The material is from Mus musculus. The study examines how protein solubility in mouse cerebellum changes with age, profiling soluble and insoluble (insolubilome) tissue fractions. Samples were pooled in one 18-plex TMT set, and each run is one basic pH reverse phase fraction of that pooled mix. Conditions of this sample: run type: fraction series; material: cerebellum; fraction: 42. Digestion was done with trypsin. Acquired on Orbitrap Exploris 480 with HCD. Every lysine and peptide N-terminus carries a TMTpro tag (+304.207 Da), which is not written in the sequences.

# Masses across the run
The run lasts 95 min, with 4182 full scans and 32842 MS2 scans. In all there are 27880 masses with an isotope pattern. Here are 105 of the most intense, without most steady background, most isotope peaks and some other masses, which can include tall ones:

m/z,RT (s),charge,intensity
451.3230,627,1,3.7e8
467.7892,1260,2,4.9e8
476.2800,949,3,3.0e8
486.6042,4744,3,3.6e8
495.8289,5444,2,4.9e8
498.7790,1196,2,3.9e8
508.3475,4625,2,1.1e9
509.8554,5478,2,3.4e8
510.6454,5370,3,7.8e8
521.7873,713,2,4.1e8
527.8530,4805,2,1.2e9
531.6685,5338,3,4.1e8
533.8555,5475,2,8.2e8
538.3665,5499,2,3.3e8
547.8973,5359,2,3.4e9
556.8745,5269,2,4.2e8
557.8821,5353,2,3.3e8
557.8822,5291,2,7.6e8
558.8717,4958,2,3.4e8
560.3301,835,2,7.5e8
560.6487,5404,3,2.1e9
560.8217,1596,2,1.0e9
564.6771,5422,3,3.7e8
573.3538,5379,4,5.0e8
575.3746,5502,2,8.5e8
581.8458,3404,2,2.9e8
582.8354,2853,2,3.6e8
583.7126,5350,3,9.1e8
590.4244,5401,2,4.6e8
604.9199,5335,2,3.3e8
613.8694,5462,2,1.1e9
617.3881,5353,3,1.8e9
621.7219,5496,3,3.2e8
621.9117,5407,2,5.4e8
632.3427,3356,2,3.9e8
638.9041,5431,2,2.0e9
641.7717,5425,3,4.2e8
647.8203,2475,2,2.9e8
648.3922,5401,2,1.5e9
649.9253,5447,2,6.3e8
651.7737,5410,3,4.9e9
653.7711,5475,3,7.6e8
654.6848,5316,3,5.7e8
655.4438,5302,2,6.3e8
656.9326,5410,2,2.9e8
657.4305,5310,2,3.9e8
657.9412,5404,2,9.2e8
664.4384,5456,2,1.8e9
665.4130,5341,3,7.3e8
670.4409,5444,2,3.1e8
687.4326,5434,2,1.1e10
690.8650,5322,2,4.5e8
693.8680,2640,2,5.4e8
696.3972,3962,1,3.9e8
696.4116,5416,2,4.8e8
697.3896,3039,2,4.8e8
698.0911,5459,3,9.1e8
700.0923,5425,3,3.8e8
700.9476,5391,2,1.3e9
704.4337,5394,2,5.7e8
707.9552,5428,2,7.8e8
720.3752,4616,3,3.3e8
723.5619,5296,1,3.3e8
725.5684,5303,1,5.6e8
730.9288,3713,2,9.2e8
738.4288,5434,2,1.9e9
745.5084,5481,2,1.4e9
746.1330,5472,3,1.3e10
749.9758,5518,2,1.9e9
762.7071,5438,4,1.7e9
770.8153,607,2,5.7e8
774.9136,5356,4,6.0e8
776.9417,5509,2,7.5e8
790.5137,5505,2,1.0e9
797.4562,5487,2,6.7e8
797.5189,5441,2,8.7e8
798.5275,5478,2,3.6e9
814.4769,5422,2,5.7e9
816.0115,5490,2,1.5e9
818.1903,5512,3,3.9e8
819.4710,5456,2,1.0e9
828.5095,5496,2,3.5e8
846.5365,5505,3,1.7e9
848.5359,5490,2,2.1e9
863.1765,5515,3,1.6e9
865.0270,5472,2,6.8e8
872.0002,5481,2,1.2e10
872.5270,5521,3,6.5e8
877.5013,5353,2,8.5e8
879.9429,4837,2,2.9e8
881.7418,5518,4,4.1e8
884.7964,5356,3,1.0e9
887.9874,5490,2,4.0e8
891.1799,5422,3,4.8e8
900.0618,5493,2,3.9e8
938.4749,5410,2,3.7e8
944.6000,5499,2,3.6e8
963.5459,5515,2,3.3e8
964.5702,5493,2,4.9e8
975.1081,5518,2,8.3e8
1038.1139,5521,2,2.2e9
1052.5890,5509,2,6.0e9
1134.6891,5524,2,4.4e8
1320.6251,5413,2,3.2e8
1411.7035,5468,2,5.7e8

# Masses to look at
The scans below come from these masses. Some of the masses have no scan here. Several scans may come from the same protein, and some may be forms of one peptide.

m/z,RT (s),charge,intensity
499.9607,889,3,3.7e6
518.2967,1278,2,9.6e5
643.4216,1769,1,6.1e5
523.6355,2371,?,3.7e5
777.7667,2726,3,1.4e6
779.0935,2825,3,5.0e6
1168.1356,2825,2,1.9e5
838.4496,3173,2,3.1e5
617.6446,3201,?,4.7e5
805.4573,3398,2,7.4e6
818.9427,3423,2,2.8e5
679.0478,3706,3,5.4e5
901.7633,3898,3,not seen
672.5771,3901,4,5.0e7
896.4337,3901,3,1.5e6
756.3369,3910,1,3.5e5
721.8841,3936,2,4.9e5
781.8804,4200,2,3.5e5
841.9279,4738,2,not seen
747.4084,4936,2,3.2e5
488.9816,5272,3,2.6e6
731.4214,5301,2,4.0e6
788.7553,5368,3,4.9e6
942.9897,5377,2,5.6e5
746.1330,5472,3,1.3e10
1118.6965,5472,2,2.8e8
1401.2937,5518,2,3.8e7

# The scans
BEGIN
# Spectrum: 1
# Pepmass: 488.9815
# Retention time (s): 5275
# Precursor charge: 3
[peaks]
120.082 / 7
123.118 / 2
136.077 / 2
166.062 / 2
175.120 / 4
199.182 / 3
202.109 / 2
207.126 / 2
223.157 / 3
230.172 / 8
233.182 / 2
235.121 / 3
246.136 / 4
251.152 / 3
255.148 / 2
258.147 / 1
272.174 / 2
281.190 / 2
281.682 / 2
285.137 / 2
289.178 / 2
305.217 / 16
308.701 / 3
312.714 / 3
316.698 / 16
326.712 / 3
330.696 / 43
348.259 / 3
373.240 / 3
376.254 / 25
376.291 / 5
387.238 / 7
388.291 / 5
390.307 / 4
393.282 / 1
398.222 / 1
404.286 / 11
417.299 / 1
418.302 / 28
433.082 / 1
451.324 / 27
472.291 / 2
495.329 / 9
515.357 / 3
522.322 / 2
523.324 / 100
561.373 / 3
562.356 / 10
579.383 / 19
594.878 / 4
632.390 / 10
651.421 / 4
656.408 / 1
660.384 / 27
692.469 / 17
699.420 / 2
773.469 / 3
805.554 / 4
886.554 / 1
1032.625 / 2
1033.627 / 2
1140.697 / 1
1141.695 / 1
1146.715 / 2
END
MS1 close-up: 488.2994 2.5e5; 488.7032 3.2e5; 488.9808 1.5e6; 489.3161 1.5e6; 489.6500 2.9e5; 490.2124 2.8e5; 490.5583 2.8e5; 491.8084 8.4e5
Sequence: AFHLLQK
Confidence in the match: very strong
From: Cyclin-dependent kinase 8 (Cdk8, Q8R3L8)
Assigned peaks: 120.082 = imm(F) | 223.157 = int(HL-CO) | 251.152 = int(HL) | 281.682 = y2-NH3++ | 285.137 = int(FH) | 305.217 = whole tag | 330.696 = b3++ | 348.259 = a1+ | 376.254 = b1+ | 387.238 = b4++ | 398.222 = int(FHL) | 451.324 = y1+ | 495.329 = a2+ | 523.324 = b2+ | 561.373 = y2-H2O+ | 562.356 = y2-NH3+ | 579.383 = y2+ | 632.390 = a3+ | 660.384 = b3+ | 692.469 = y3+ | 773.469 = b4+ | 805.554 = y4+ | 886.554 = b5+

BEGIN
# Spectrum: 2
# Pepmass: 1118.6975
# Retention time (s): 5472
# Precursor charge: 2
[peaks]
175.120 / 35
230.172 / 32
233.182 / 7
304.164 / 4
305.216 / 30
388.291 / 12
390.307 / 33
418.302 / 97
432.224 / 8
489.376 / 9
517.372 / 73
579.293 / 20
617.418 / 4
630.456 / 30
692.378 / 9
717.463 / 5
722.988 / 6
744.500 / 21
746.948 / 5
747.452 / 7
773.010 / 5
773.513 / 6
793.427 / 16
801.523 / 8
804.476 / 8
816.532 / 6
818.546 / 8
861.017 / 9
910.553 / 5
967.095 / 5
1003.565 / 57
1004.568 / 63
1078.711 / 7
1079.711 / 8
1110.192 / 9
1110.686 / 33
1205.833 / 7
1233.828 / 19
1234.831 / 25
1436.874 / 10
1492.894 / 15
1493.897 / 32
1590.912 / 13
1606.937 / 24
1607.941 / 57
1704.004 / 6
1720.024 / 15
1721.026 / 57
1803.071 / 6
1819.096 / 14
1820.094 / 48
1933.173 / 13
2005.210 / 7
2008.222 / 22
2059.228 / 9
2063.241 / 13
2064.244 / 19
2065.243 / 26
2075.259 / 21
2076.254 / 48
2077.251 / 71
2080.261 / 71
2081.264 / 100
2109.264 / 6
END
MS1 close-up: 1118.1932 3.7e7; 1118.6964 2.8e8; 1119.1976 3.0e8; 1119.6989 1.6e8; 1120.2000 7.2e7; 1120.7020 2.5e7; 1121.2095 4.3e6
Sequence: LVINGKPITIFQER
Confidence in the match: very strong
From: Glyceraldehyde-3-phosphate dehydrogenase (Gapdh, P16858)
Assigned peaks: 175.120 = y1+ | 304.164 = y2+ | 305.216 = whole tag | 390.307 = a1+ | 418.302 = b1+ | 432.224 = y3+ | 489.376 = a2+ | 517.372 = b2+ | 579.293 = y4+ | 630.456 = b3+ | 692.378 = y5+ | 717.463 = int(INGK) | 744.500 = b4+ | 746.948 = y10++ | 747.452 = y10++ 13C | 773.010 = b9++ | 773.513 = b9++ 13C | 793.427 = y6+ | 801.523 = b5+ | 1003.565 = y8+ | 1004.568 = y8+ 13C | 1110.192 = prec-NH3++ | 1205.833 = a6+ | 1233.828 = b6+ | 1234.831 = b6+ 13C | 1492.894 = y10+ | 1606.937 = y11+ | 1720.024 = y12+ | 1819.096 = y13+

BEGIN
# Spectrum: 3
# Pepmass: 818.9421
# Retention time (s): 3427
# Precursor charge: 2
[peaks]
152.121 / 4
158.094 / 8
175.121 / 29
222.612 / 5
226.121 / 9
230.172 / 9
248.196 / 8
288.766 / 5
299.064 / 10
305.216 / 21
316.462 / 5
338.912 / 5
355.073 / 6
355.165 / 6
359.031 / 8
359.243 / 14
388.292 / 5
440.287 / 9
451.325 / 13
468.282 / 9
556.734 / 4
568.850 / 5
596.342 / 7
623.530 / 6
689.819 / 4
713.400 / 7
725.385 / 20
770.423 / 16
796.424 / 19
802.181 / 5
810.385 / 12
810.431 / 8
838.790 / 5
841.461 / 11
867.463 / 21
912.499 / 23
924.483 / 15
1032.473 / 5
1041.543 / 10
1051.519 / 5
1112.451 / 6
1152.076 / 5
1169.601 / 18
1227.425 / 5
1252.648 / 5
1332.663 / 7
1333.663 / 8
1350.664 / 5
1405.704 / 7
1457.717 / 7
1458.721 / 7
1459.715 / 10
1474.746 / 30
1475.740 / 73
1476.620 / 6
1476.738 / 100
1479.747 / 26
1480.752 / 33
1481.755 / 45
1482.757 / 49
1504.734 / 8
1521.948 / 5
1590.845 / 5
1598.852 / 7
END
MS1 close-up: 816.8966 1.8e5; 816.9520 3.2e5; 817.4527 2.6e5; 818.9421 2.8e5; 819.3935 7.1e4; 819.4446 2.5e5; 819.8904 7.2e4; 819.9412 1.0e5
Sequence: YQEAAGPQEALR
Confidence in the match: very strong
From: Zinc finger and SCAN domain containing 25 (Zscan25, B2RX31)
Assigned peaks: 158.094 = y1-NH3+ | 175.121 = y1+ | 226.121 = int(AGP) | 305.216 = whole tag | 355.165 = int(PQE) | 359.243 = y3+ | 440.287 = a1+ | 468.282 = b1+ | 596.342 = b2+ | 713.400 = y6+ | 725.385 = b3+ | 770.423 = y7+ | 796.424 = b4+ | 810.431 = prec-NH3++ | 841.461 = y8+ | 867.463 = b5+ | 912.499 = y9+ | 924.483 = b6+ | 1041.543 = y10+ | 1169.601 = y11+ | 1332.663 = b10-NH3+ | 1333.663 = b10-NH3+ 13C

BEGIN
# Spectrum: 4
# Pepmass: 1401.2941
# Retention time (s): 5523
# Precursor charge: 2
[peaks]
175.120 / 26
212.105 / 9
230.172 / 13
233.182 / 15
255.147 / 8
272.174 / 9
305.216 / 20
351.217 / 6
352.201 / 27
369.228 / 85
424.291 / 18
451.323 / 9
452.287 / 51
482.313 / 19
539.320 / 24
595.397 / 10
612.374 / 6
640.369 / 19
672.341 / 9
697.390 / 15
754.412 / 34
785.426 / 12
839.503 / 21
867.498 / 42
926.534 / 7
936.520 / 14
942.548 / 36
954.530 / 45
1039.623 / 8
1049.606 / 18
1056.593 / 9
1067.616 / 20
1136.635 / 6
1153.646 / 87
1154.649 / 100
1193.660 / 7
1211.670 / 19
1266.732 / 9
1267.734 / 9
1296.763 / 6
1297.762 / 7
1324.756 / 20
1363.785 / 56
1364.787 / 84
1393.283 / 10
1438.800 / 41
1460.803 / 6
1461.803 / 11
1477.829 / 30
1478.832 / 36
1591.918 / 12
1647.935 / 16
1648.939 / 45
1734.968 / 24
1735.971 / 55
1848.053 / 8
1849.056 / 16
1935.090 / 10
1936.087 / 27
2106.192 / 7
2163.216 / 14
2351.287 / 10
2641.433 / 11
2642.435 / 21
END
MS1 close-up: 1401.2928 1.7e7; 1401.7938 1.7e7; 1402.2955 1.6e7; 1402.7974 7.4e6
Sequence: FSTGGLSISGLNPLPNPSYLLPPR
Confidence in the match: very strong
From: Alpha-internexin (Ina, P46660)
Assigned peaks: 175.120 = y1+ | 212.105 = int(NP) | 255.147 = y2-NH3+ | 272.174 = y2+ | 305.216 = whole tag | 351.217 = y3-H2O+ | 352.201 = y3-NH3+ | 369.228 = y3+ | 424.291 = a1+ | 452.287 = b1+ | 482.313 = y4+ | 539.320 = b2+ | 595.397 = y5+ | 612.374 = a3+ | 640.369 = b3+ | 672.341 = int(PNPSYL) | 697.390 = b4+ | 754.412 = b5+ | 839.503 = a6+ | 867.498 = b6+ | 926.534 = a7+ | 936.520 = b7-H2O+ | 942.548 = y8+ | 954.530 = b7+ | 1039.623 = a8+ | 1049.606 = b8-H2O+ | 1056.593 = y9+ | 1067.616 = b8+ | 1136.635 = b9-H2O+ | 1153.646 = y10+ | 1154.649 = b9+ | 1193.660 = b10-H2O+ | 1211.670 = b10+ | 1266.732 = y11+ | 1267.734 = y11+ 13C | 1296.763 = a11+ | 1297.762 = a11+ 13C | 1324.756 = b11+ | 1363.785 = y12+ | 1364.787 = y12+ 13C | 1438.800 = b12+ | 1460.803 = y13-NH3+ | 1461.803 = y13-NH3+ 13C | 1477.829 = y13+ | 1478.832 = y13+ 13C | 1647.935 = y15+ | 1648.939 = b14+ | 1734.968 = y16+ | 1848.053 = y17+ | 1849.056 = y17+ 13C | 1935.090 = y18+

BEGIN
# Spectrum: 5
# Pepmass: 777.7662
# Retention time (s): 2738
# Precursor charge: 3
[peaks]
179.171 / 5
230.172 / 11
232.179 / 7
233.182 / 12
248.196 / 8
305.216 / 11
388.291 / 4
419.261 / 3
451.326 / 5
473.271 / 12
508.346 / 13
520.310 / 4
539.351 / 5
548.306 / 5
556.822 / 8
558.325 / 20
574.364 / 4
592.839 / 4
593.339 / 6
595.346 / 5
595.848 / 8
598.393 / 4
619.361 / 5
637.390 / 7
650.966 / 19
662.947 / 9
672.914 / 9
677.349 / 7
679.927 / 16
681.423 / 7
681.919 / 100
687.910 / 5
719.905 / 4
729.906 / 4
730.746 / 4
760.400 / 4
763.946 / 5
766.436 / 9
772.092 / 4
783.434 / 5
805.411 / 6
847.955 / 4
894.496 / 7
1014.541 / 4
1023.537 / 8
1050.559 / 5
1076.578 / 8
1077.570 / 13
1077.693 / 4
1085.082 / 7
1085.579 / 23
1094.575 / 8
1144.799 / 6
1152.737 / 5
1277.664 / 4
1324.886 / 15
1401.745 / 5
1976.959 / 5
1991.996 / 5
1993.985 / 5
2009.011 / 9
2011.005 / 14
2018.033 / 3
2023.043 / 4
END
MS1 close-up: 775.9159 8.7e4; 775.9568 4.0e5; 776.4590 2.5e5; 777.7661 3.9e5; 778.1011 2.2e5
Sequence: NEEQKAEQEEGK
Confidence in the match: very strong
From: Pinin (Pnn, O35691)
Assigned peaks: 305.216 = whole tag | 419.261 = b1+ | 451.326 = y1+ | 508.346 = y2+ | 520.310 = a2+ | 548.306 = b2+ | 619.361 = b5++ | 637.390 = y3+ | 677.349 = b3+ | 763.946 = y8++ | 766.436 = y4+ | 772.092 = prec-NH3+++ | 783.434 = b8++ | 805.411 = b4+ | 847.955 = b9++ | 894.496 = y5+ | 1023.537 = y6+ | 1076.578 = y7-H2O+ | 1094.575 = y7+

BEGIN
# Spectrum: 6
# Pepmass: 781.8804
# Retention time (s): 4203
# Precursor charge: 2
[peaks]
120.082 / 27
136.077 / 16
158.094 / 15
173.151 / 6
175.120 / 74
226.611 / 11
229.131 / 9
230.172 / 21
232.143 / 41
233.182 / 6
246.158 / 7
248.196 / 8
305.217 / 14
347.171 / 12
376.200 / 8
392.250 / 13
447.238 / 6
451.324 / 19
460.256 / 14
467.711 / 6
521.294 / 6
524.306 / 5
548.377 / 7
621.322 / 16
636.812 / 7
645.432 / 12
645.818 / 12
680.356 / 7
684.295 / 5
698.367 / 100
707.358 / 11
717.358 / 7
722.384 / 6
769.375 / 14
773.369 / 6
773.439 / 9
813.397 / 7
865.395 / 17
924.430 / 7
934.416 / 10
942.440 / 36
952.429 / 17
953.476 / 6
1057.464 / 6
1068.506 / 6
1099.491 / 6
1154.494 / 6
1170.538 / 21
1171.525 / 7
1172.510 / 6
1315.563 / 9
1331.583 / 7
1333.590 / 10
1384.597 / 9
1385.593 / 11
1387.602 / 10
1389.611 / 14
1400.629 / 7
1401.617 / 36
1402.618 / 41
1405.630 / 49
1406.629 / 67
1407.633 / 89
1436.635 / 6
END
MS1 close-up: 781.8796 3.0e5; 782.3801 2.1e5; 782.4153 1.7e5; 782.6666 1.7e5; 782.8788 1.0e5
Sequence: SNDEDSFAFAR
Confidence in the match: very strong
From: Cystathionine beta-synthase (Cbs, Q91WT9)
Assigned peaks: 120.082 = imm(F) | 158.094 = y1-NH3+ | 175.120 = y1+ | 229.131 = y2-NH3+ | 246.158 = y2+ | 305.217 = whole tag | 376.200 = y3-NH3+ | 392.250 = b1+ | 447.238 = y4-NH3+ | 621.322 = b3+ | 680.356 = y6-H2O+ | 698.367 = y6+ | 773.369 = prec-NH3++ | 813.397 = y7+ | 865.395 = b5+ | 924.430 = y8-H2O+ | 934.416 = b6-H2O+ | 942.440 = y8+ | 952.429 = b6+ | 1057.464 = y9+ | 1099.491 = b7+ | 1154.494 = y10-NH3+ | 1170.538 = b8+

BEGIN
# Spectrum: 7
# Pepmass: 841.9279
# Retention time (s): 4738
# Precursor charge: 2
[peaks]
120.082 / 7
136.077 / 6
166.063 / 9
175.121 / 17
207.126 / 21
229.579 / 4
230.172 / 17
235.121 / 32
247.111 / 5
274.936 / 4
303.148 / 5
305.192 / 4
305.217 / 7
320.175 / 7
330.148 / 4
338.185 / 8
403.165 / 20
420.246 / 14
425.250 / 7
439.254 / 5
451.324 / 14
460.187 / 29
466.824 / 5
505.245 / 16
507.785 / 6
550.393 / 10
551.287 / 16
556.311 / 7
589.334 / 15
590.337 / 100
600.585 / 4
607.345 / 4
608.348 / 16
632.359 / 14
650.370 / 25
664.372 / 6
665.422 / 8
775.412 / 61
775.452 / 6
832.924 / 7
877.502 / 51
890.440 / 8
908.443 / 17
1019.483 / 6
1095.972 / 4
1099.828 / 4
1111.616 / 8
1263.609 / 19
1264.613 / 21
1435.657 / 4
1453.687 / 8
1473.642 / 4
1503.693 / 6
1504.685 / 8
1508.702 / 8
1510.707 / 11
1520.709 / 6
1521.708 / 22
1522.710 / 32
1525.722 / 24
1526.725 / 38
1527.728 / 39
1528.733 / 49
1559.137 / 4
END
Sequence: DMIEDIQAGSGSR
Confidence in the match: very strong
From: Caspase 9 (Casp9, A2AS92)
Assigned peaks: 175.121 = y1+ | 305.217 = whole tag | 420.246 = b1+ | 551.287 = b2+ | 664.372 = b3+ | 775.412 = y8+ | 832.924 = prec-H2O++ | 890.440 = y9+ | 908.443 = b5+ | 1019.483 = y10+ | 1263.609 = y12+ | 1264.613 = y12+ 13C

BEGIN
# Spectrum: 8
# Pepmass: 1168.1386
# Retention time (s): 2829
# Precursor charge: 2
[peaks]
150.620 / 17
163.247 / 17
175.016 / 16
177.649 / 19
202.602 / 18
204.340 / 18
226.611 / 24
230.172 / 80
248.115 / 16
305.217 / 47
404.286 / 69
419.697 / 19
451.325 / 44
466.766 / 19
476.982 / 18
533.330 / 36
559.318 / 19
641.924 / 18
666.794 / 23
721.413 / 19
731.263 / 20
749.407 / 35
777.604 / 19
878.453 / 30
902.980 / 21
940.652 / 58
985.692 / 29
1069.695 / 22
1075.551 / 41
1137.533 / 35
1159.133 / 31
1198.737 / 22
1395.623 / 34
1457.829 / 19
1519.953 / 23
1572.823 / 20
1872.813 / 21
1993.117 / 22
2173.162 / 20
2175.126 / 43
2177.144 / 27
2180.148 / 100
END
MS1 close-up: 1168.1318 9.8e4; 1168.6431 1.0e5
Sequence: VESEESGDEEGKK
Confidence in the match: very strong
From: Protein phosphatase 1 regulatory subunit 7 (Ppp1r7, Q3UM45)
Assigned peaks: 305.217 = whole tag | 404.286 = b1+ | 451.325 = y1+ | 533.330 = b2+ | 721.413 = a4+ | 749.407 = b4+ | 878.453 = b5+ | 940.652 = y3+ | 1069.695 = y4+ | 1137.533 = b8+ | 1159.133 = prec-H2O++ | 1198.737 = y5+ | 1395.623 = b10+ | 1457.829 = y8+

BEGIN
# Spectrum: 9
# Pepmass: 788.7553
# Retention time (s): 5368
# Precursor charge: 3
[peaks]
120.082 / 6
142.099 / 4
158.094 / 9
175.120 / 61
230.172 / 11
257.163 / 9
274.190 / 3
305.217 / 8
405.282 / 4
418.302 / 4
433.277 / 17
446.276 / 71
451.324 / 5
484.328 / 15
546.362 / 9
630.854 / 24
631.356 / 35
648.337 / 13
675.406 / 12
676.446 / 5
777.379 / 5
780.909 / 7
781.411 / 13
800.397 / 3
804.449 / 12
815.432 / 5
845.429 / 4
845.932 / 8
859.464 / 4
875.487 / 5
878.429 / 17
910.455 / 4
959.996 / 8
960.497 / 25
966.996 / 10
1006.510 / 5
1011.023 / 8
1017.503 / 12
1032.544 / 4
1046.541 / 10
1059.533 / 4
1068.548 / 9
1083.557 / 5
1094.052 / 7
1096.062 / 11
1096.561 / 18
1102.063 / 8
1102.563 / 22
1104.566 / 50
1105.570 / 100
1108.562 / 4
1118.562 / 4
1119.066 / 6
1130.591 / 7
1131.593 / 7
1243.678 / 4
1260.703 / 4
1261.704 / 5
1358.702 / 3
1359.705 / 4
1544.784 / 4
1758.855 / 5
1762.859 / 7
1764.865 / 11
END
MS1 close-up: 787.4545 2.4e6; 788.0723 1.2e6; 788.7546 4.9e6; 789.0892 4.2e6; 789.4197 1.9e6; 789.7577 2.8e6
Sequence: QLEEANDLLRTESDTAVR
Confidence in the match: very strong
From: Rho-associated protein kinase 1 (Rock1, P70335)
Assigned peaks: 158.094 = y1-NH3+ | 175.120 = y1+ | 257.163 = y2-NH3+ | 274.190 = y2+ | 305.217 = whole tag | 405.282 = a1+ | 433.277 = b1+ | 446.276 = y4+ | 484.328 = int(LLRT) | 546.362 = b2+ | 630.854 = y11++ | 631.356 = y11++ 13C | 648.337 = y6+ | 675.406 = b3+ | 777.379 = y7+ | 780.909 = y14++ | 781.411 = y14++ 13C | 804.449 = b4+ | 845.429 = y15++ | 875.487 = b5+ | 878.429 = y8+ | 959.996 = b14++ | 1017.503 = y9-NH3+ | 1104.566 = b7+ | 1130.591 = y10-NH3+ | 1131.593 = y10-NH3+ 13C | 1243.678 = y11-NH3+ | 1260.703 = y11+ | 1261.704 = y11+ 13C | 1358.702 = y12-NH3+ | 1359.705 = y12-NH3+ 13C

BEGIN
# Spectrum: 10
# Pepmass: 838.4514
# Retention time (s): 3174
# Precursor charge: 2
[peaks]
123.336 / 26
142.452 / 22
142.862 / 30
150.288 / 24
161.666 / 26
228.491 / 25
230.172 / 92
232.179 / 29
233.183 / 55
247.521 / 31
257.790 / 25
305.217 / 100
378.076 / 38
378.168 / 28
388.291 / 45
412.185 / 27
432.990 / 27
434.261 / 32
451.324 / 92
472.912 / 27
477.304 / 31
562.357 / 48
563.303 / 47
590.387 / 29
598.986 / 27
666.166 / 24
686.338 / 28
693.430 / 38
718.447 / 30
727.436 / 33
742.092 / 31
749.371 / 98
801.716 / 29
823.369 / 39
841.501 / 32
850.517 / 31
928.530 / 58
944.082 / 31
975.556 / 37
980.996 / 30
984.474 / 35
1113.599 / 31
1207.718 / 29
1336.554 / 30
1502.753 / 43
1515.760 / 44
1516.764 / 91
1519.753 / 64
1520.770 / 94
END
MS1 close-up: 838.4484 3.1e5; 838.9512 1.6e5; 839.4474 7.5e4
Sequence: EEADSFNQK
Confidence in the match: very strong
From: Microtubule cross-linking factor 2 (Mtcl2, E1U8D0)
Assigned peaks: 305.217 = whole tag | 434.261 = b1+ | 451.324 = y1+ | 562.357 = y2-NH3+ | 563.303 = b2+ | 693.430 = y3+ | 749.371 = b4+ | 1113.599 = y7+

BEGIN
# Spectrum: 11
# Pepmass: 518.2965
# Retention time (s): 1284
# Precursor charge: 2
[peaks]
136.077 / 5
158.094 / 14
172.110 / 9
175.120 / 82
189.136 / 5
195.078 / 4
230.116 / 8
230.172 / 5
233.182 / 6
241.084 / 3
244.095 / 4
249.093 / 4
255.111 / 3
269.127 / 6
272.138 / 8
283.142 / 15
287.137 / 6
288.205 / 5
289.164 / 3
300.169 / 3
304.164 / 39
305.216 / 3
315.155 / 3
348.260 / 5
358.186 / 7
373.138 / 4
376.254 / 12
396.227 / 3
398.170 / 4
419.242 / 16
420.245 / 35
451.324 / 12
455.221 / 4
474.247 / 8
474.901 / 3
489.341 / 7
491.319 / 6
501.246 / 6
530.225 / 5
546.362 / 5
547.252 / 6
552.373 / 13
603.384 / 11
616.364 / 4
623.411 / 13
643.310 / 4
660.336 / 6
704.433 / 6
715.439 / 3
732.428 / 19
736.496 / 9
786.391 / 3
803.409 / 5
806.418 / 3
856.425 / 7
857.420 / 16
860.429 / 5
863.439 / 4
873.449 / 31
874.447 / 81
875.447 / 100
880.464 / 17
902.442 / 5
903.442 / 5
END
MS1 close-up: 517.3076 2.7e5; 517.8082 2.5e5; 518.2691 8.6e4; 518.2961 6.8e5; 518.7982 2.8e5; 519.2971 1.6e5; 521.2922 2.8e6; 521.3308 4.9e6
Sequence: ALGGEER
Confidence in the match: very strong
From: RNA-binding protein 34 (Rbm34, Q8C5L7)
Assigned peaks: 158.094 = y1-NH3+ | 175.120 = y1+ | 244.095 = int(GGE) | 287.137 = y2-NH3+ | 304.164 = y2+ | 305.216 = whole tag | 348.260 = a1+ | 373.138 = int(GGEE) | 376.254 = b1+ | 489.341 = b2+ | 530.225 = y5-NH3+ | 546.362 = b3+ | 547.252 = y5+ | 603.384 = b4+ | 643.310 = y6-NH3+ | 660.336 = y6+ | 704.433 = a5+ | 732.428 = b5+

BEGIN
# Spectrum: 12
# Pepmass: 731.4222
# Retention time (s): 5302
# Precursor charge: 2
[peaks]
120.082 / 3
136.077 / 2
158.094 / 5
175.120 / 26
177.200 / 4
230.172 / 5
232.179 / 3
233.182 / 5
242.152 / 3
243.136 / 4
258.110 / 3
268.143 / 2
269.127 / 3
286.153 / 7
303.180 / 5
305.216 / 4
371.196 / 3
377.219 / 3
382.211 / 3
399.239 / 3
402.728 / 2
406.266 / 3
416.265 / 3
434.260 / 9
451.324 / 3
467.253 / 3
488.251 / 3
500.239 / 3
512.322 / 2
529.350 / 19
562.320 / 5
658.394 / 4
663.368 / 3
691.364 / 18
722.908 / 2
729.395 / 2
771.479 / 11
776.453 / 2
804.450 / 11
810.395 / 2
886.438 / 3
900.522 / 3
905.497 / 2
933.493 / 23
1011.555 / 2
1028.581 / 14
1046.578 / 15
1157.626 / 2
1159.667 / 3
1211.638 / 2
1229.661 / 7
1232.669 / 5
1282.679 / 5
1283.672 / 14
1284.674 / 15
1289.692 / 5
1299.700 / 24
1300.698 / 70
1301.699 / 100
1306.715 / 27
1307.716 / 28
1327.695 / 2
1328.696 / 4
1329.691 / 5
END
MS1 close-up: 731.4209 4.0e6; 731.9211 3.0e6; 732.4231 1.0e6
Sequence: EQELELLQR
Confidence in the match: very strong
From: Splicing factor Cactin (Cactin, Q9CS00)
Assigned peaks: 158.094 = y1-NH3+ | 175.120 = y1+ | 286.153 = y2-NH3+ | 303.180 = y2+ | 305.216 = whole tag | 371.196 = int(QEL) | 399.239 = y3-NH3+ | 406.266 = a1+ | 416.265 = y3+ | 434.260 = b1+ | 500.239 = int(QELE) | 512.322 = y4-NH3+ | 529.350 = y4+ | 562.320 = b2+ | 658.394 = y5+ | 663.368 = a3+ | 691.364 = b3+ | 722.908 = prec-NH3++ | 771.479 = y6+ | 776.453 = a4+ | 804.450 = b4+ | 900.522 = y7+ | 905.497 = a5+ | 933.493 = b5+ | 1011.555 = y8-NH3+ | 1028.581 = y8+ | 1046.578 = b6+ | 1159.667 = b7+

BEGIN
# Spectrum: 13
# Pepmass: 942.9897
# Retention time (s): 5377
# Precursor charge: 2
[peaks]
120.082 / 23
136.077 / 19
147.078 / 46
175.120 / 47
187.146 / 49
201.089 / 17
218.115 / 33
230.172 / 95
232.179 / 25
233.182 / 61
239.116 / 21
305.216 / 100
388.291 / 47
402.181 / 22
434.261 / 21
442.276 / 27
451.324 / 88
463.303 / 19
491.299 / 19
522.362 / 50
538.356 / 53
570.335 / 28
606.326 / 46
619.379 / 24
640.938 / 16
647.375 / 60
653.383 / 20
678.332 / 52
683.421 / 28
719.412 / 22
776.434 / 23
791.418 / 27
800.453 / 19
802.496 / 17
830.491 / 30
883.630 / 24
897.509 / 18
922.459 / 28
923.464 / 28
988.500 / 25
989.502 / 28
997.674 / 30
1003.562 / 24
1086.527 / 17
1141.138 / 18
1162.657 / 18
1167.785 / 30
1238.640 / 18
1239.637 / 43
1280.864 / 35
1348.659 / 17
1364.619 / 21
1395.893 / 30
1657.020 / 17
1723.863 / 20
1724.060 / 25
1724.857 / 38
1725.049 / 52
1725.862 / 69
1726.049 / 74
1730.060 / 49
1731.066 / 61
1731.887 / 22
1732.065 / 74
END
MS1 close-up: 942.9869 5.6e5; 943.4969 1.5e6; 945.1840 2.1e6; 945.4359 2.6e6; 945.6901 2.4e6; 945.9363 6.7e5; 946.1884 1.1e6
Sequence: EEDIMYYDAK
Confidence in the match: strong
From: Voltage-dependent calcium channel subunit alpha-2/delta-2 (Cacna2d2, Q6PHS9)
Assigned peaks: 136.077 = imm(Y) | 305.216 = whole tag | 434.261 = b1+ | 451.324 = y1+ | 522.362 = y2+ | 619.379 = y3-H2O+ | 678.332 = b3+ | 791.418 = b4+ | 800.453 = y4+ | 922.459 = b5+ | 923.464 = b5+ 13C

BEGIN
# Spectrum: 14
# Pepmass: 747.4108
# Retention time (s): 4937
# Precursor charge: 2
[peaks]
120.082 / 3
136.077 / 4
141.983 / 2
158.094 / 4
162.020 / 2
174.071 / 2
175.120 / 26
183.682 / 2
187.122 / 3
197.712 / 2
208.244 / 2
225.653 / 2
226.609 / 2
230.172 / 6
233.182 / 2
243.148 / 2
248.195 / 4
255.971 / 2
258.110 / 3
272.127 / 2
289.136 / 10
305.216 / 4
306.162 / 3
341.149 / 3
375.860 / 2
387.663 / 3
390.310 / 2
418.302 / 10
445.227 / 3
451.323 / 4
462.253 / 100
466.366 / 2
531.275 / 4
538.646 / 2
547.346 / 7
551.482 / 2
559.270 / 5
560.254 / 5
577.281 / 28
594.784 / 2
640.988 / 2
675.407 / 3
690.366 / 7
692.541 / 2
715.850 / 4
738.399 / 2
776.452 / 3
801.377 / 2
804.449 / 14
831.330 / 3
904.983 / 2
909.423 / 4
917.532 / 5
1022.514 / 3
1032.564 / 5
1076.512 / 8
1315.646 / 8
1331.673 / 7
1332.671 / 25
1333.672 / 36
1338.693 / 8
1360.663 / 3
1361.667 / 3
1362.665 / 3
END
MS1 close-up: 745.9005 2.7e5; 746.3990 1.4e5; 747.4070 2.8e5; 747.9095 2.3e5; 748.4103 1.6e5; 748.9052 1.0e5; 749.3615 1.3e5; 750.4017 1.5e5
Sequence: LEQEIDGVMR
Confidence in the match: very strong
From: Voltage-dependent calcium channel subunit alpha-2/delta-2 (Cacna2d2, Q6PHS9)
Assigned peaks: 158.094 = y1-NH3+ | 175.120 = y1+ | 258.110 = int(EQ) | 272.127 = int(DGV) | 289.136 = y2-NH3+ | 305.216 = whole tag | 306.162 = y2+ | 390.310 = a1+ | 418.302 = b1+ | 445.227 = y4-NH3+ | 462.253 = y4+ | 547.346 = b2+ | 559.270 = y5-H2O+ | 560.254 = y5-NH3+ | 577.281 = y5+ | 675.407 = b3+ | 690.366 = y6+ | 738.399 = prec-H2O++ | 776.452 = a4+ | 804.449 = b4+ | 917.532 = b5+ | 1032.564 = b6+ | 1076.512 = y9+

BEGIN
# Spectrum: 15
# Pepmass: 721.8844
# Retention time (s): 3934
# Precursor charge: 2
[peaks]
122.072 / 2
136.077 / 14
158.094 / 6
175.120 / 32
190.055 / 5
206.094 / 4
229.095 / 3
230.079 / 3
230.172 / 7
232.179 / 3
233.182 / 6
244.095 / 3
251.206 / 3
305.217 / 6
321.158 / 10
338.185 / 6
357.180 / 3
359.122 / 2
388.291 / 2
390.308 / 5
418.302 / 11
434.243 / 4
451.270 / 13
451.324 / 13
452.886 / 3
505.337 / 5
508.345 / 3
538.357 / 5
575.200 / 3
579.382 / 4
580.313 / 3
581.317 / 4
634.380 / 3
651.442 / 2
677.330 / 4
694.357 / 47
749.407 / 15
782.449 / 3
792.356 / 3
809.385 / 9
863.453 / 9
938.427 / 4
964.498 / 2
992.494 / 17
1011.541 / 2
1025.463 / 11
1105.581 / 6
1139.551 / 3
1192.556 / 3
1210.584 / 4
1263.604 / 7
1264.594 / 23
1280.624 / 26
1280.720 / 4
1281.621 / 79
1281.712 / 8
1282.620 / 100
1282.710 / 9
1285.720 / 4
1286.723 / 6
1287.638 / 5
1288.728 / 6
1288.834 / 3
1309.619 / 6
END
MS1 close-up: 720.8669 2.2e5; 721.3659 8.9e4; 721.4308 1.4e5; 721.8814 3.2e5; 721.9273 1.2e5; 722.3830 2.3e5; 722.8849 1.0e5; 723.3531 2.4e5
Sequence: LSEDNELYR
Confidence in the match: very strong
From: Brain-enriched guanylate kinase-associated protein (Begain, Q68EF6)
Assigned peaks: 136.077 = imm(Y) | 158.094 = y1-NH3+ | 175.120 = y1+ | 305.217 = whole tag | 321.158 = y2-NH3+ | 338.185 = y2+ | 357.180 = int(NEL) | 359.122 = int(EDN) | 390.308 = a1+ | 418.302 = b1+ | 434.243 = y3-NH3+ | 451.270 = y3+ | 505.337 = b2+ | 580.313 = y4+ | 634.380 = b3+ | 677.330 = y5-NH3+ | 694.357 = y5+ | 749.407 = b4+ | 792.356 = y6-NH3+ | 809.385 = y6+ | 863.453 = b5+ | 938.427 = y7+ | 964.498 = a6+ | 992.494 = b6+ | 1025.463 = y8+ | 1105.581 = b7+

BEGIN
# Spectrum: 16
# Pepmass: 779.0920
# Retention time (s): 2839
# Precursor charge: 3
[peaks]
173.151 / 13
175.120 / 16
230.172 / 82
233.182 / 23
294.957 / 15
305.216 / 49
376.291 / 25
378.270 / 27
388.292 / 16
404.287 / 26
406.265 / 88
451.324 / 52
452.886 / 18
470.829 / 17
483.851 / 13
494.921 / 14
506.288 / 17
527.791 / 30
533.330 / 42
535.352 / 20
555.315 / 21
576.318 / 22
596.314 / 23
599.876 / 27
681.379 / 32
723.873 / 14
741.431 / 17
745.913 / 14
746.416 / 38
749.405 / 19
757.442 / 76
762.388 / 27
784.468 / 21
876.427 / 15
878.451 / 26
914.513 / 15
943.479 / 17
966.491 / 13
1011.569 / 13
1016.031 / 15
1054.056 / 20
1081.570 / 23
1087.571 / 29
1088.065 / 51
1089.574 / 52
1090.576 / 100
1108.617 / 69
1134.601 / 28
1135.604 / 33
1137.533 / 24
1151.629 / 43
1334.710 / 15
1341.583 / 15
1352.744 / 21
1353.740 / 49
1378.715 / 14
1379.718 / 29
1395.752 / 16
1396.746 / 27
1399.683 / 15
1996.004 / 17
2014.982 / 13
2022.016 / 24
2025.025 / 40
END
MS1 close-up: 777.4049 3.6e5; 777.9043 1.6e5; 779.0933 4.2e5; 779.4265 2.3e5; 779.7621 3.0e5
The same neutral mass as scan 8, at another charge and at about the same time. Shared peaks include scan 8's b1+, b2+, b4+, b5+, b8+ and y1+.
Sequence: VESEESGDEEGKK
Confidence in the match: very strong
From: Protein phosphatase 1 regulatory subunit 7 (Ppp1r7, Q3UM45)
Assigned peaks: 305.216 = whole tag | 376.291 = a1+ | 404.287 = b1+ | 451.324 = y1+ | 470.829 = y3++ | 533.330 = b2+ | 535.352 = y4++ | 599.876 = y5++ | 749.405 = b4+ | 878.451 = b5+ | 966.491 = y12++ | 1137.533 = b8+

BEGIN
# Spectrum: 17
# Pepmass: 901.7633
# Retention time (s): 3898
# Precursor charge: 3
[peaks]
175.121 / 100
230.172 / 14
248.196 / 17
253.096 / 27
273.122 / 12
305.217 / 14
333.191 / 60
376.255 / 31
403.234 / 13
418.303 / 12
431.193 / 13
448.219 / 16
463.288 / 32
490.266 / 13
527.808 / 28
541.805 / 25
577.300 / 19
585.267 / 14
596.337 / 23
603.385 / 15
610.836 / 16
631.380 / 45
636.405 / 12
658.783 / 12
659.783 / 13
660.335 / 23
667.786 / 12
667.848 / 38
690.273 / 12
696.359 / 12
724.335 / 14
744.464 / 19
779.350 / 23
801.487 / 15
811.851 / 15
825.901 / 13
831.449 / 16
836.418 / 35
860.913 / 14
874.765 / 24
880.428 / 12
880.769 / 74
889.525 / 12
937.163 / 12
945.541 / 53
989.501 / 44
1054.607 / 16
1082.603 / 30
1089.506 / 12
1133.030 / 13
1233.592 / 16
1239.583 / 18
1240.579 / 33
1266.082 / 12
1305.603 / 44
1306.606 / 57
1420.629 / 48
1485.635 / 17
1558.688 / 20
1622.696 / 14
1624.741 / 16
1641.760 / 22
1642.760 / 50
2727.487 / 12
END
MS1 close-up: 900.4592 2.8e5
Sequence: ASPALGSGHHDGSGDSLEM[Oxidation]SSLDR
Confidence in the match: very strong
From: Mitochondrial import receptor subunit TOM70 (Tomm70, Q9CZW5)
Assigned peaks: 175.121 = y1+ | 273.122 = y2-NH3+ | 305.217 = whole tag | 376.255 = b1+ | 403.234 = y3+ | 463.288 = b2+ | 490.266 = y4+ | 541.805 = b9++ | 577.300 = y5+ | 603.385 = a4+ | 631.380 = b4+ | 660.335 = y6-CH4SO+ | 667.848 = b11++ | 696.359 = b12++ | 724.335 = y6+ | 744.464 = b5+ | 801.487 = b6+ | 825.901 = b15++ | 880.428 = prec-CH4SO+++ | 945.541 = b8+ | 989.501 = y9-CH4SO+ | 1054.607 = a9+ | 1082.603 = b9+ | 1305.603 = y13-CH4SO+ | 1306.606 = y13-CH4SO+ 13C | 1420.629 = y14-CH4SO+

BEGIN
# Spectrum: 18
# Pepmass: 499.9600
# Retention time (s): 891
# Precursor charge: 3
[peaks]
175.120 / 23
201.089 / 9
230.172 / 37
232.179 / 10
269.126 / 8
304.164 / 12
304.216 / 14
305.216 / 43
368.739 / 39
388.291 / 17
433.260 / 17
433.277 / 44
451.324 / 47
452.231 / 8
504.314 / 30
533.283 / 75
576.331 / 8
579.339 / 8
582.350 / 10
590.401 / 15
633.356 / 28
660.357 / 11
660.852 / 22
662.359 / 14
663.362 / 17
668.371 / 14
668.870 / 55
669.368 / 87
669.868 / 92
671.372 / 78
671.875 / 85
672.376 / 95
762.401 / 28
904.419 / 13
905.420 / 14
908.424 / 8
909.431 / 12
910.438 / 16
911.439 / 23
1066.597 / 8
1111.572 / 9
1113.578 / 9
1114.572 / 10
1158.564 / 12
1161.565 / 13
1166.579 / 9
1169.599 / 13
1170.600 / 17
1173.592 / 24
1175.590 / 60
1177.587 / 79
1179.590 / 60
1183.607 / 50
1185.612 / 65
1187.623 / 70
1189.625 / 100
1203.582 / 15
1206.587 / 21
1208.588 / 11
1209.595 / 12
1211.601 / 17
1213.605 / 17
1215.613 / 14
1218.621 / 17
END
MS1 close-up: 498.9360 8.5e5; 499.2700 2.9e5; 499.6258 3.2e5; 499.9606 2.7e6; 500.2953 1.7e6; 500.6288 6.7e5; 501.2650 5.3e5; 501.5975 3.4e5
Sequence: QAEEERK
Confidence in the match: strong
From: Pinin (Pnn, O35691) (or a close relative)
Assigned peaks: 304.216 = y2++ | 305.216 = whole tag | 368.739 = y3++ | 433.260 = y4++ | 433.277 = b1+ | 451.324 = y1+ | 504.314 = b2+ | 590.401 = y2-NH3+ | 633.356 = b3+ | 762.401 = b4+

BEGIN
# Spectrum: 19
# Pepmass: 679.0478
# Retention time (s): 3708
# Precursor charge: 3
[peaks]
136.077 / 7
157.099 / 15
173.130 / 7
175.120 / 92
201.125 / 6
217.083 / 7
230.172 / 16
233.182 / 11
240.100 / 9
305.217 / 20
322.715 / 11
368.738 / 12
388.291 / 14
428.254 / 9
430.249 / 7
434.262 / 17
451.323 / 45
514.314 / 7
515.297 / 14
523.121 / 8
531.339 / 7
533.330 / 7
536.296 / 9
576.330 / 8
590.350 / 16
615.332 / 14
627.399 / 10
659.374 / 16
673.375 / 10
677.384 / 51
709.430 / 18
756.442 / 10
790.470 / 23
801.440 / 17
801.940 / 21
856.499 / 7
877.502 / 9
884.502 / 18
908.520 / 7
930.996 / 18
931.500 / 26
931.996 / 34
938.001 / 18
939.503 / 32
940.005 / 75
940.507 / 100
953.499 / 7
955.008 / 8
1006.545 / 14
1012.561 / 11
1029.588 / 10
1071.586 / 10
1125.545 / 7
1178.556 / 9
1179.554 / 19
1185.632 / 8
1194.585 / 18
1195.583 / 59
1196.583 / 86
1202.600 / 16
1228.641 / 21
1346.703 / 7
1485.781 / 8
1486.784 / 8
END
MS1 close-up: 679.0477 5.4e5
Sequence: EVGSISEQQELTVRR
Confidence in the match: very strong
From: Golgin subfamily A member 4 (Golga4, Q91VW5)
Assigned peaks: 175.120 = y1+ | 305.217 = whole tag | 322.715 = y5++ | 434.262 = b1+ | 514.314 = y4-NH3+ | 515.297 = y8++ | 531.339 = y4+ | 533.330 = b2+ | 590.350 = b3+ | 627.399 = y5-NH3+ | 659.374 = b4-H2O+ | 673.375 = prec-NH3+++ | 677.384 = b4+ | 756.442 = y6-NH3+ | 790.470 = b5+ | 801.440 = y14++ | 801.940 = y14++ 13C | 877.502 = b6+ | 884.502 = y7-NH3+ | 1006.545 = b7+ | 1012.561 = y8-NH3+ | 1029.588 = y8+ | 1228.641 = y10-NH3+ | 1485.781 = y13-NH3+ | 1486.784 = b11-H2O+

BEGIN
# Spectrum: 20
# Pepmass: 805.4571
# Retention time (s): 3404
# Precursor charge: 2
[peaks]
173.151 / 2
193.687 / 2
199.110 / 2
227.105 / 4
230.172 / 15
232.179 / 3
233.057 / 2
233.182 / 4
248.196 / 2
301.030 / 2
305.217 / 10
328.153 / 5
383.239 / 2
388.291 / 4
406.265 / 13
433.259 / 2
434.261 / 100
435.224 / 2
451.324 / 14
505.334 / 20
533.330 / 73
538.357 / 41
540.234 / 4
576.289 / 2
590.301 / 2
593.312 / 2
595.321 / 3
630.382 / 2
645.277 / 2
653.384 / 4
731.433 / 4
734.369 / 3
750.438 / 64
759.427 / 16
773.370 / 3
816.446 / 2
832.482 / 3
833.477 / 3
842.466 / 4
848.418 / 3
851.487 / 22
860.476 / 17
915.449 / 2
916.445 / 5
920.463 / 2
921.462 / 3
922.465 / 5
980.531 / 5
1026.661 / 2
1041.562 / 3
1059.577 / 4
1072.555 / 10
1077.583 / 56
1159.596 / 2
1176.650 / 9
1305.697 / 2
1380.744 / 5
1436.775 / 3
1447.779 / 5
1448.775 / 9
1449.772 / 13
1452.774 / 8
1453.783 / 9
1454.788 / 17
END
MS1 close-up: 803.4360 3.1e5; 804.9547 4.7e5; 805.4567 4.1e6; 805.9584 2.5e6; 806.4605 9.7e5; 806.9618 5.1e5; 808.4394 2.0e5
Sequence: EVPETPDSK
Confidence in the match: very strong
From: 17S U2 SnRNP complex component HTATSF1 (Htatsf1, Q8BGC0)
Assigned peaks: 199.110 = int(TP) | 227.105 = int(PE) | 305.217 = whole tag | 328.153 = int(PET) | 406.265 = a1+ | 434.261 = b1+ | 451.324 = y1+ | 505.334 = a2+ | 533.330 = b2+ | 538.357 = y2+ | 540.234 = int(PETPD) | 630.382 = b3+ | 653.384 = y3+ | 731.433 = a4+ | 750.438 = y4+ | 759.427 = b4+ | 832.482 = a5+ | 833.477 = y5-H2O+ | 842.466 = b5-H2O+ | 851.487 = y5+ | 860.476 = b5+ | 980.531 = y6+ | 1059.577 = y7-H2O+ | 1072.555 = b7+ | 1077.583 = y7+ | 1159.596 = b8+ | 1176.650 = y8+

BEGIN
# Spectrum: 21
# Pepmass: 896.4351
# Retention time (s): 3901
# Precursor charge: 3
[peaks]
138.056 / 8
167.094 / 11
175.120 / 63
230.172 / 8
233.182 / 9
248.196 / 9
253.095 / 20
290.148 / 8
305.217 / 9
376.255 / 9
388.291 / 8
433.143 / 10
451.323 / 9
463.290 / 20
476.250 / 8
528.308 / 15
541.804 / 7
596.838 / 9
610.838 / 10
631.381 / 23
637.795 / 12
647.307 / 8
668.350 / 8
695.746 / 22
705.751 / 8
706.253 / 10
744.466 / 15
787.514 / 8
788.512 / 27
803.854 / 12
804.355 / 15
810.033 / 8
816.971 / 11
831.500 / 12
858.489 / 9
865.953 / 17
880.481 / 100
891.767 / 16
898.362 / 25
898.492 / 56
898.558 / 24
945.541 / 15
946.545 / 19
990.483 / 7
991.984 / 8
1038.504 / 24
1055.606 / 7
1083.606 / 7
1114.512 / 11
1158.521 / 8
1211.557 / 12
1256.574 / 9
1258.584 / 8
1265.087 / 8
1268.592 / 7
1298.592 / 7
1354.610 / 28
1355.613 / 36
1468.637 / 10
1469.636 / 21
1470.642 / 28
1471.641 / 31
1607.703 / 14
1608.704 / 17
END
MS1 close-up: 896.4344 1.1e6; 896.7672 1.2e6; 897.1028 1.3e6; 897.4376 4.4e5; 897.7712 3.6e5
Relative to scan 17, this peptide measures about 15.98 Da lighter. Recurring here: that scan's b1+, b2+, b4+, b5+, b8+, b9++ and y1+.
Sequence: ASPALGSGHHDGSGDSLEMSSLDR
Confidence in the match: strong
From: Mitochondrial import receptor subunit TOM70 (Tomm70, Q9CZW5)
Assigned peaks: 175.120 = y1+ | 290.148 = y2+ | 305.217 = whole tag | 376.255 = b1+ | 463.290 = b2+ | 541.804 = b9++ | 631.381 = b4+ | 744.466 = b5+ | 945.541 = b8+ | 990.483 = b18++ | 1468.637 = y14+

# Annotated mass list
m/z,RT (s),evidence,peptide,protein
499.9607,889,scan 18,QAEEERK,Pnn (or a close relative)
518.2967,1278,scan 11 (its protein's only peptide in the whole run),ALGGEER,Rbm34 (rests on one peptide)
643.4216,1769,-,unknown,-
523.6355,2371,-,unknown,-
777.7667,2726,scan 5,NEEQKAEQEEGK,Pnn
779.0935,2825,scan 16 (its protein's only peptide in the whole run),VESEESGDEEGKK,Ppp1r7 (rests on one peptide)
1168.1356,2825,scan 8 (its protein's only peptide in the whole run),VESEESGDEEGKK,Ppp1r7 (rests on one peptide)
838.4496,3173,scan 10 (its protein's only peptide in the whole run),EEADSFNQK,Mtcl2 (rests on one peptide)
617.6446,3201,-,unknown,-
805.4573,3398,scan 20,EVPETPDSK,Htatsf1
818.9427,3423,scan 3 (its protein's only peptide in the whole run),YQEAAGPQEALR,Zscan25 (rests on one peptide)
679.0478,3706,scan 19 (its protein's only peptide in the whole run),EVGSISEQQELTVRR,Golga4 (rests on one peptide)
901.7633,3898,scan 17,ASPALGSGHHDGSGDSLEM[Oxidation]SSLDR,Tomm70
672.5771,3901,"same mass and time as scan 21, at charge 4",ASPALGSGHHDGSGDSLEMSSLDR,Tomm70
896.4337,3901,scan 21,ASPALGSGHHDGSGDSLEMSSLDR,Tomm70
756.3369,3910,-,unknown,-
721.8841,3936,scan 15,LSEDNELYR,Begain
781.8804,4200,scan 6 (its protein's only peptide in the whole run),SNDEDSFAFAR,Cbs (rests on one peptide)
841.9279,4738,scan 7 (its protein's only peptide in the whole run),DMIEDIQAGSGSR,Casp9 (rests on one peptide)
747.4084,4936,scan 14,LEQEIDGVMR,Cacna2d2
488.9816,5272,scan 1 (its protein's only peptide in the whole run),AFHLLQK,Cdk8 (rests on one peptide)
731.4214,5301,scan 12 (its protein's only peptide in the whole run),EQELELLQR,Cactin (rests on one peptide)
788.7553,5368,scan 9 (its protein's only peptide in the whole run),QLEEANDLLRTESDTAVR,Rock1 (rests on one peptide)
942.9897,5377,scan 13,EEDIMYYDAK,Cacna2d2
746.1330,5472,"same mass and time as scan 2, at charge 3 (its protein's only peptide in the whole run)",LVINGKPITIFQER,Gapdh (rests on one peptide)
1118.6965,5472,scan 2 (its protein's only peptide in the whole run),LVINGKPITIFQER,Gapdh (rests on one peptide)
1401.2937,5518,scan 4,FSTGGLSISGLNPLPNPSYLLPPR,Ina

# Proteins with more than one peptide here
- Scans 5 and 18: 2 peptides of Pinin (Pnn, O35691). These scans cover residues 179-185 and 299-310 of its 725 residues. 1 of the peptides could also come from a close relative.
- Scans 13 and 14: 2 peptides of Voltage-dependent calcium channel subunit alpha-2/delta-2 (Cacna2d2, Q6PHS9). These scans cover residues 80-89 and 159-168 of its 1154 residues.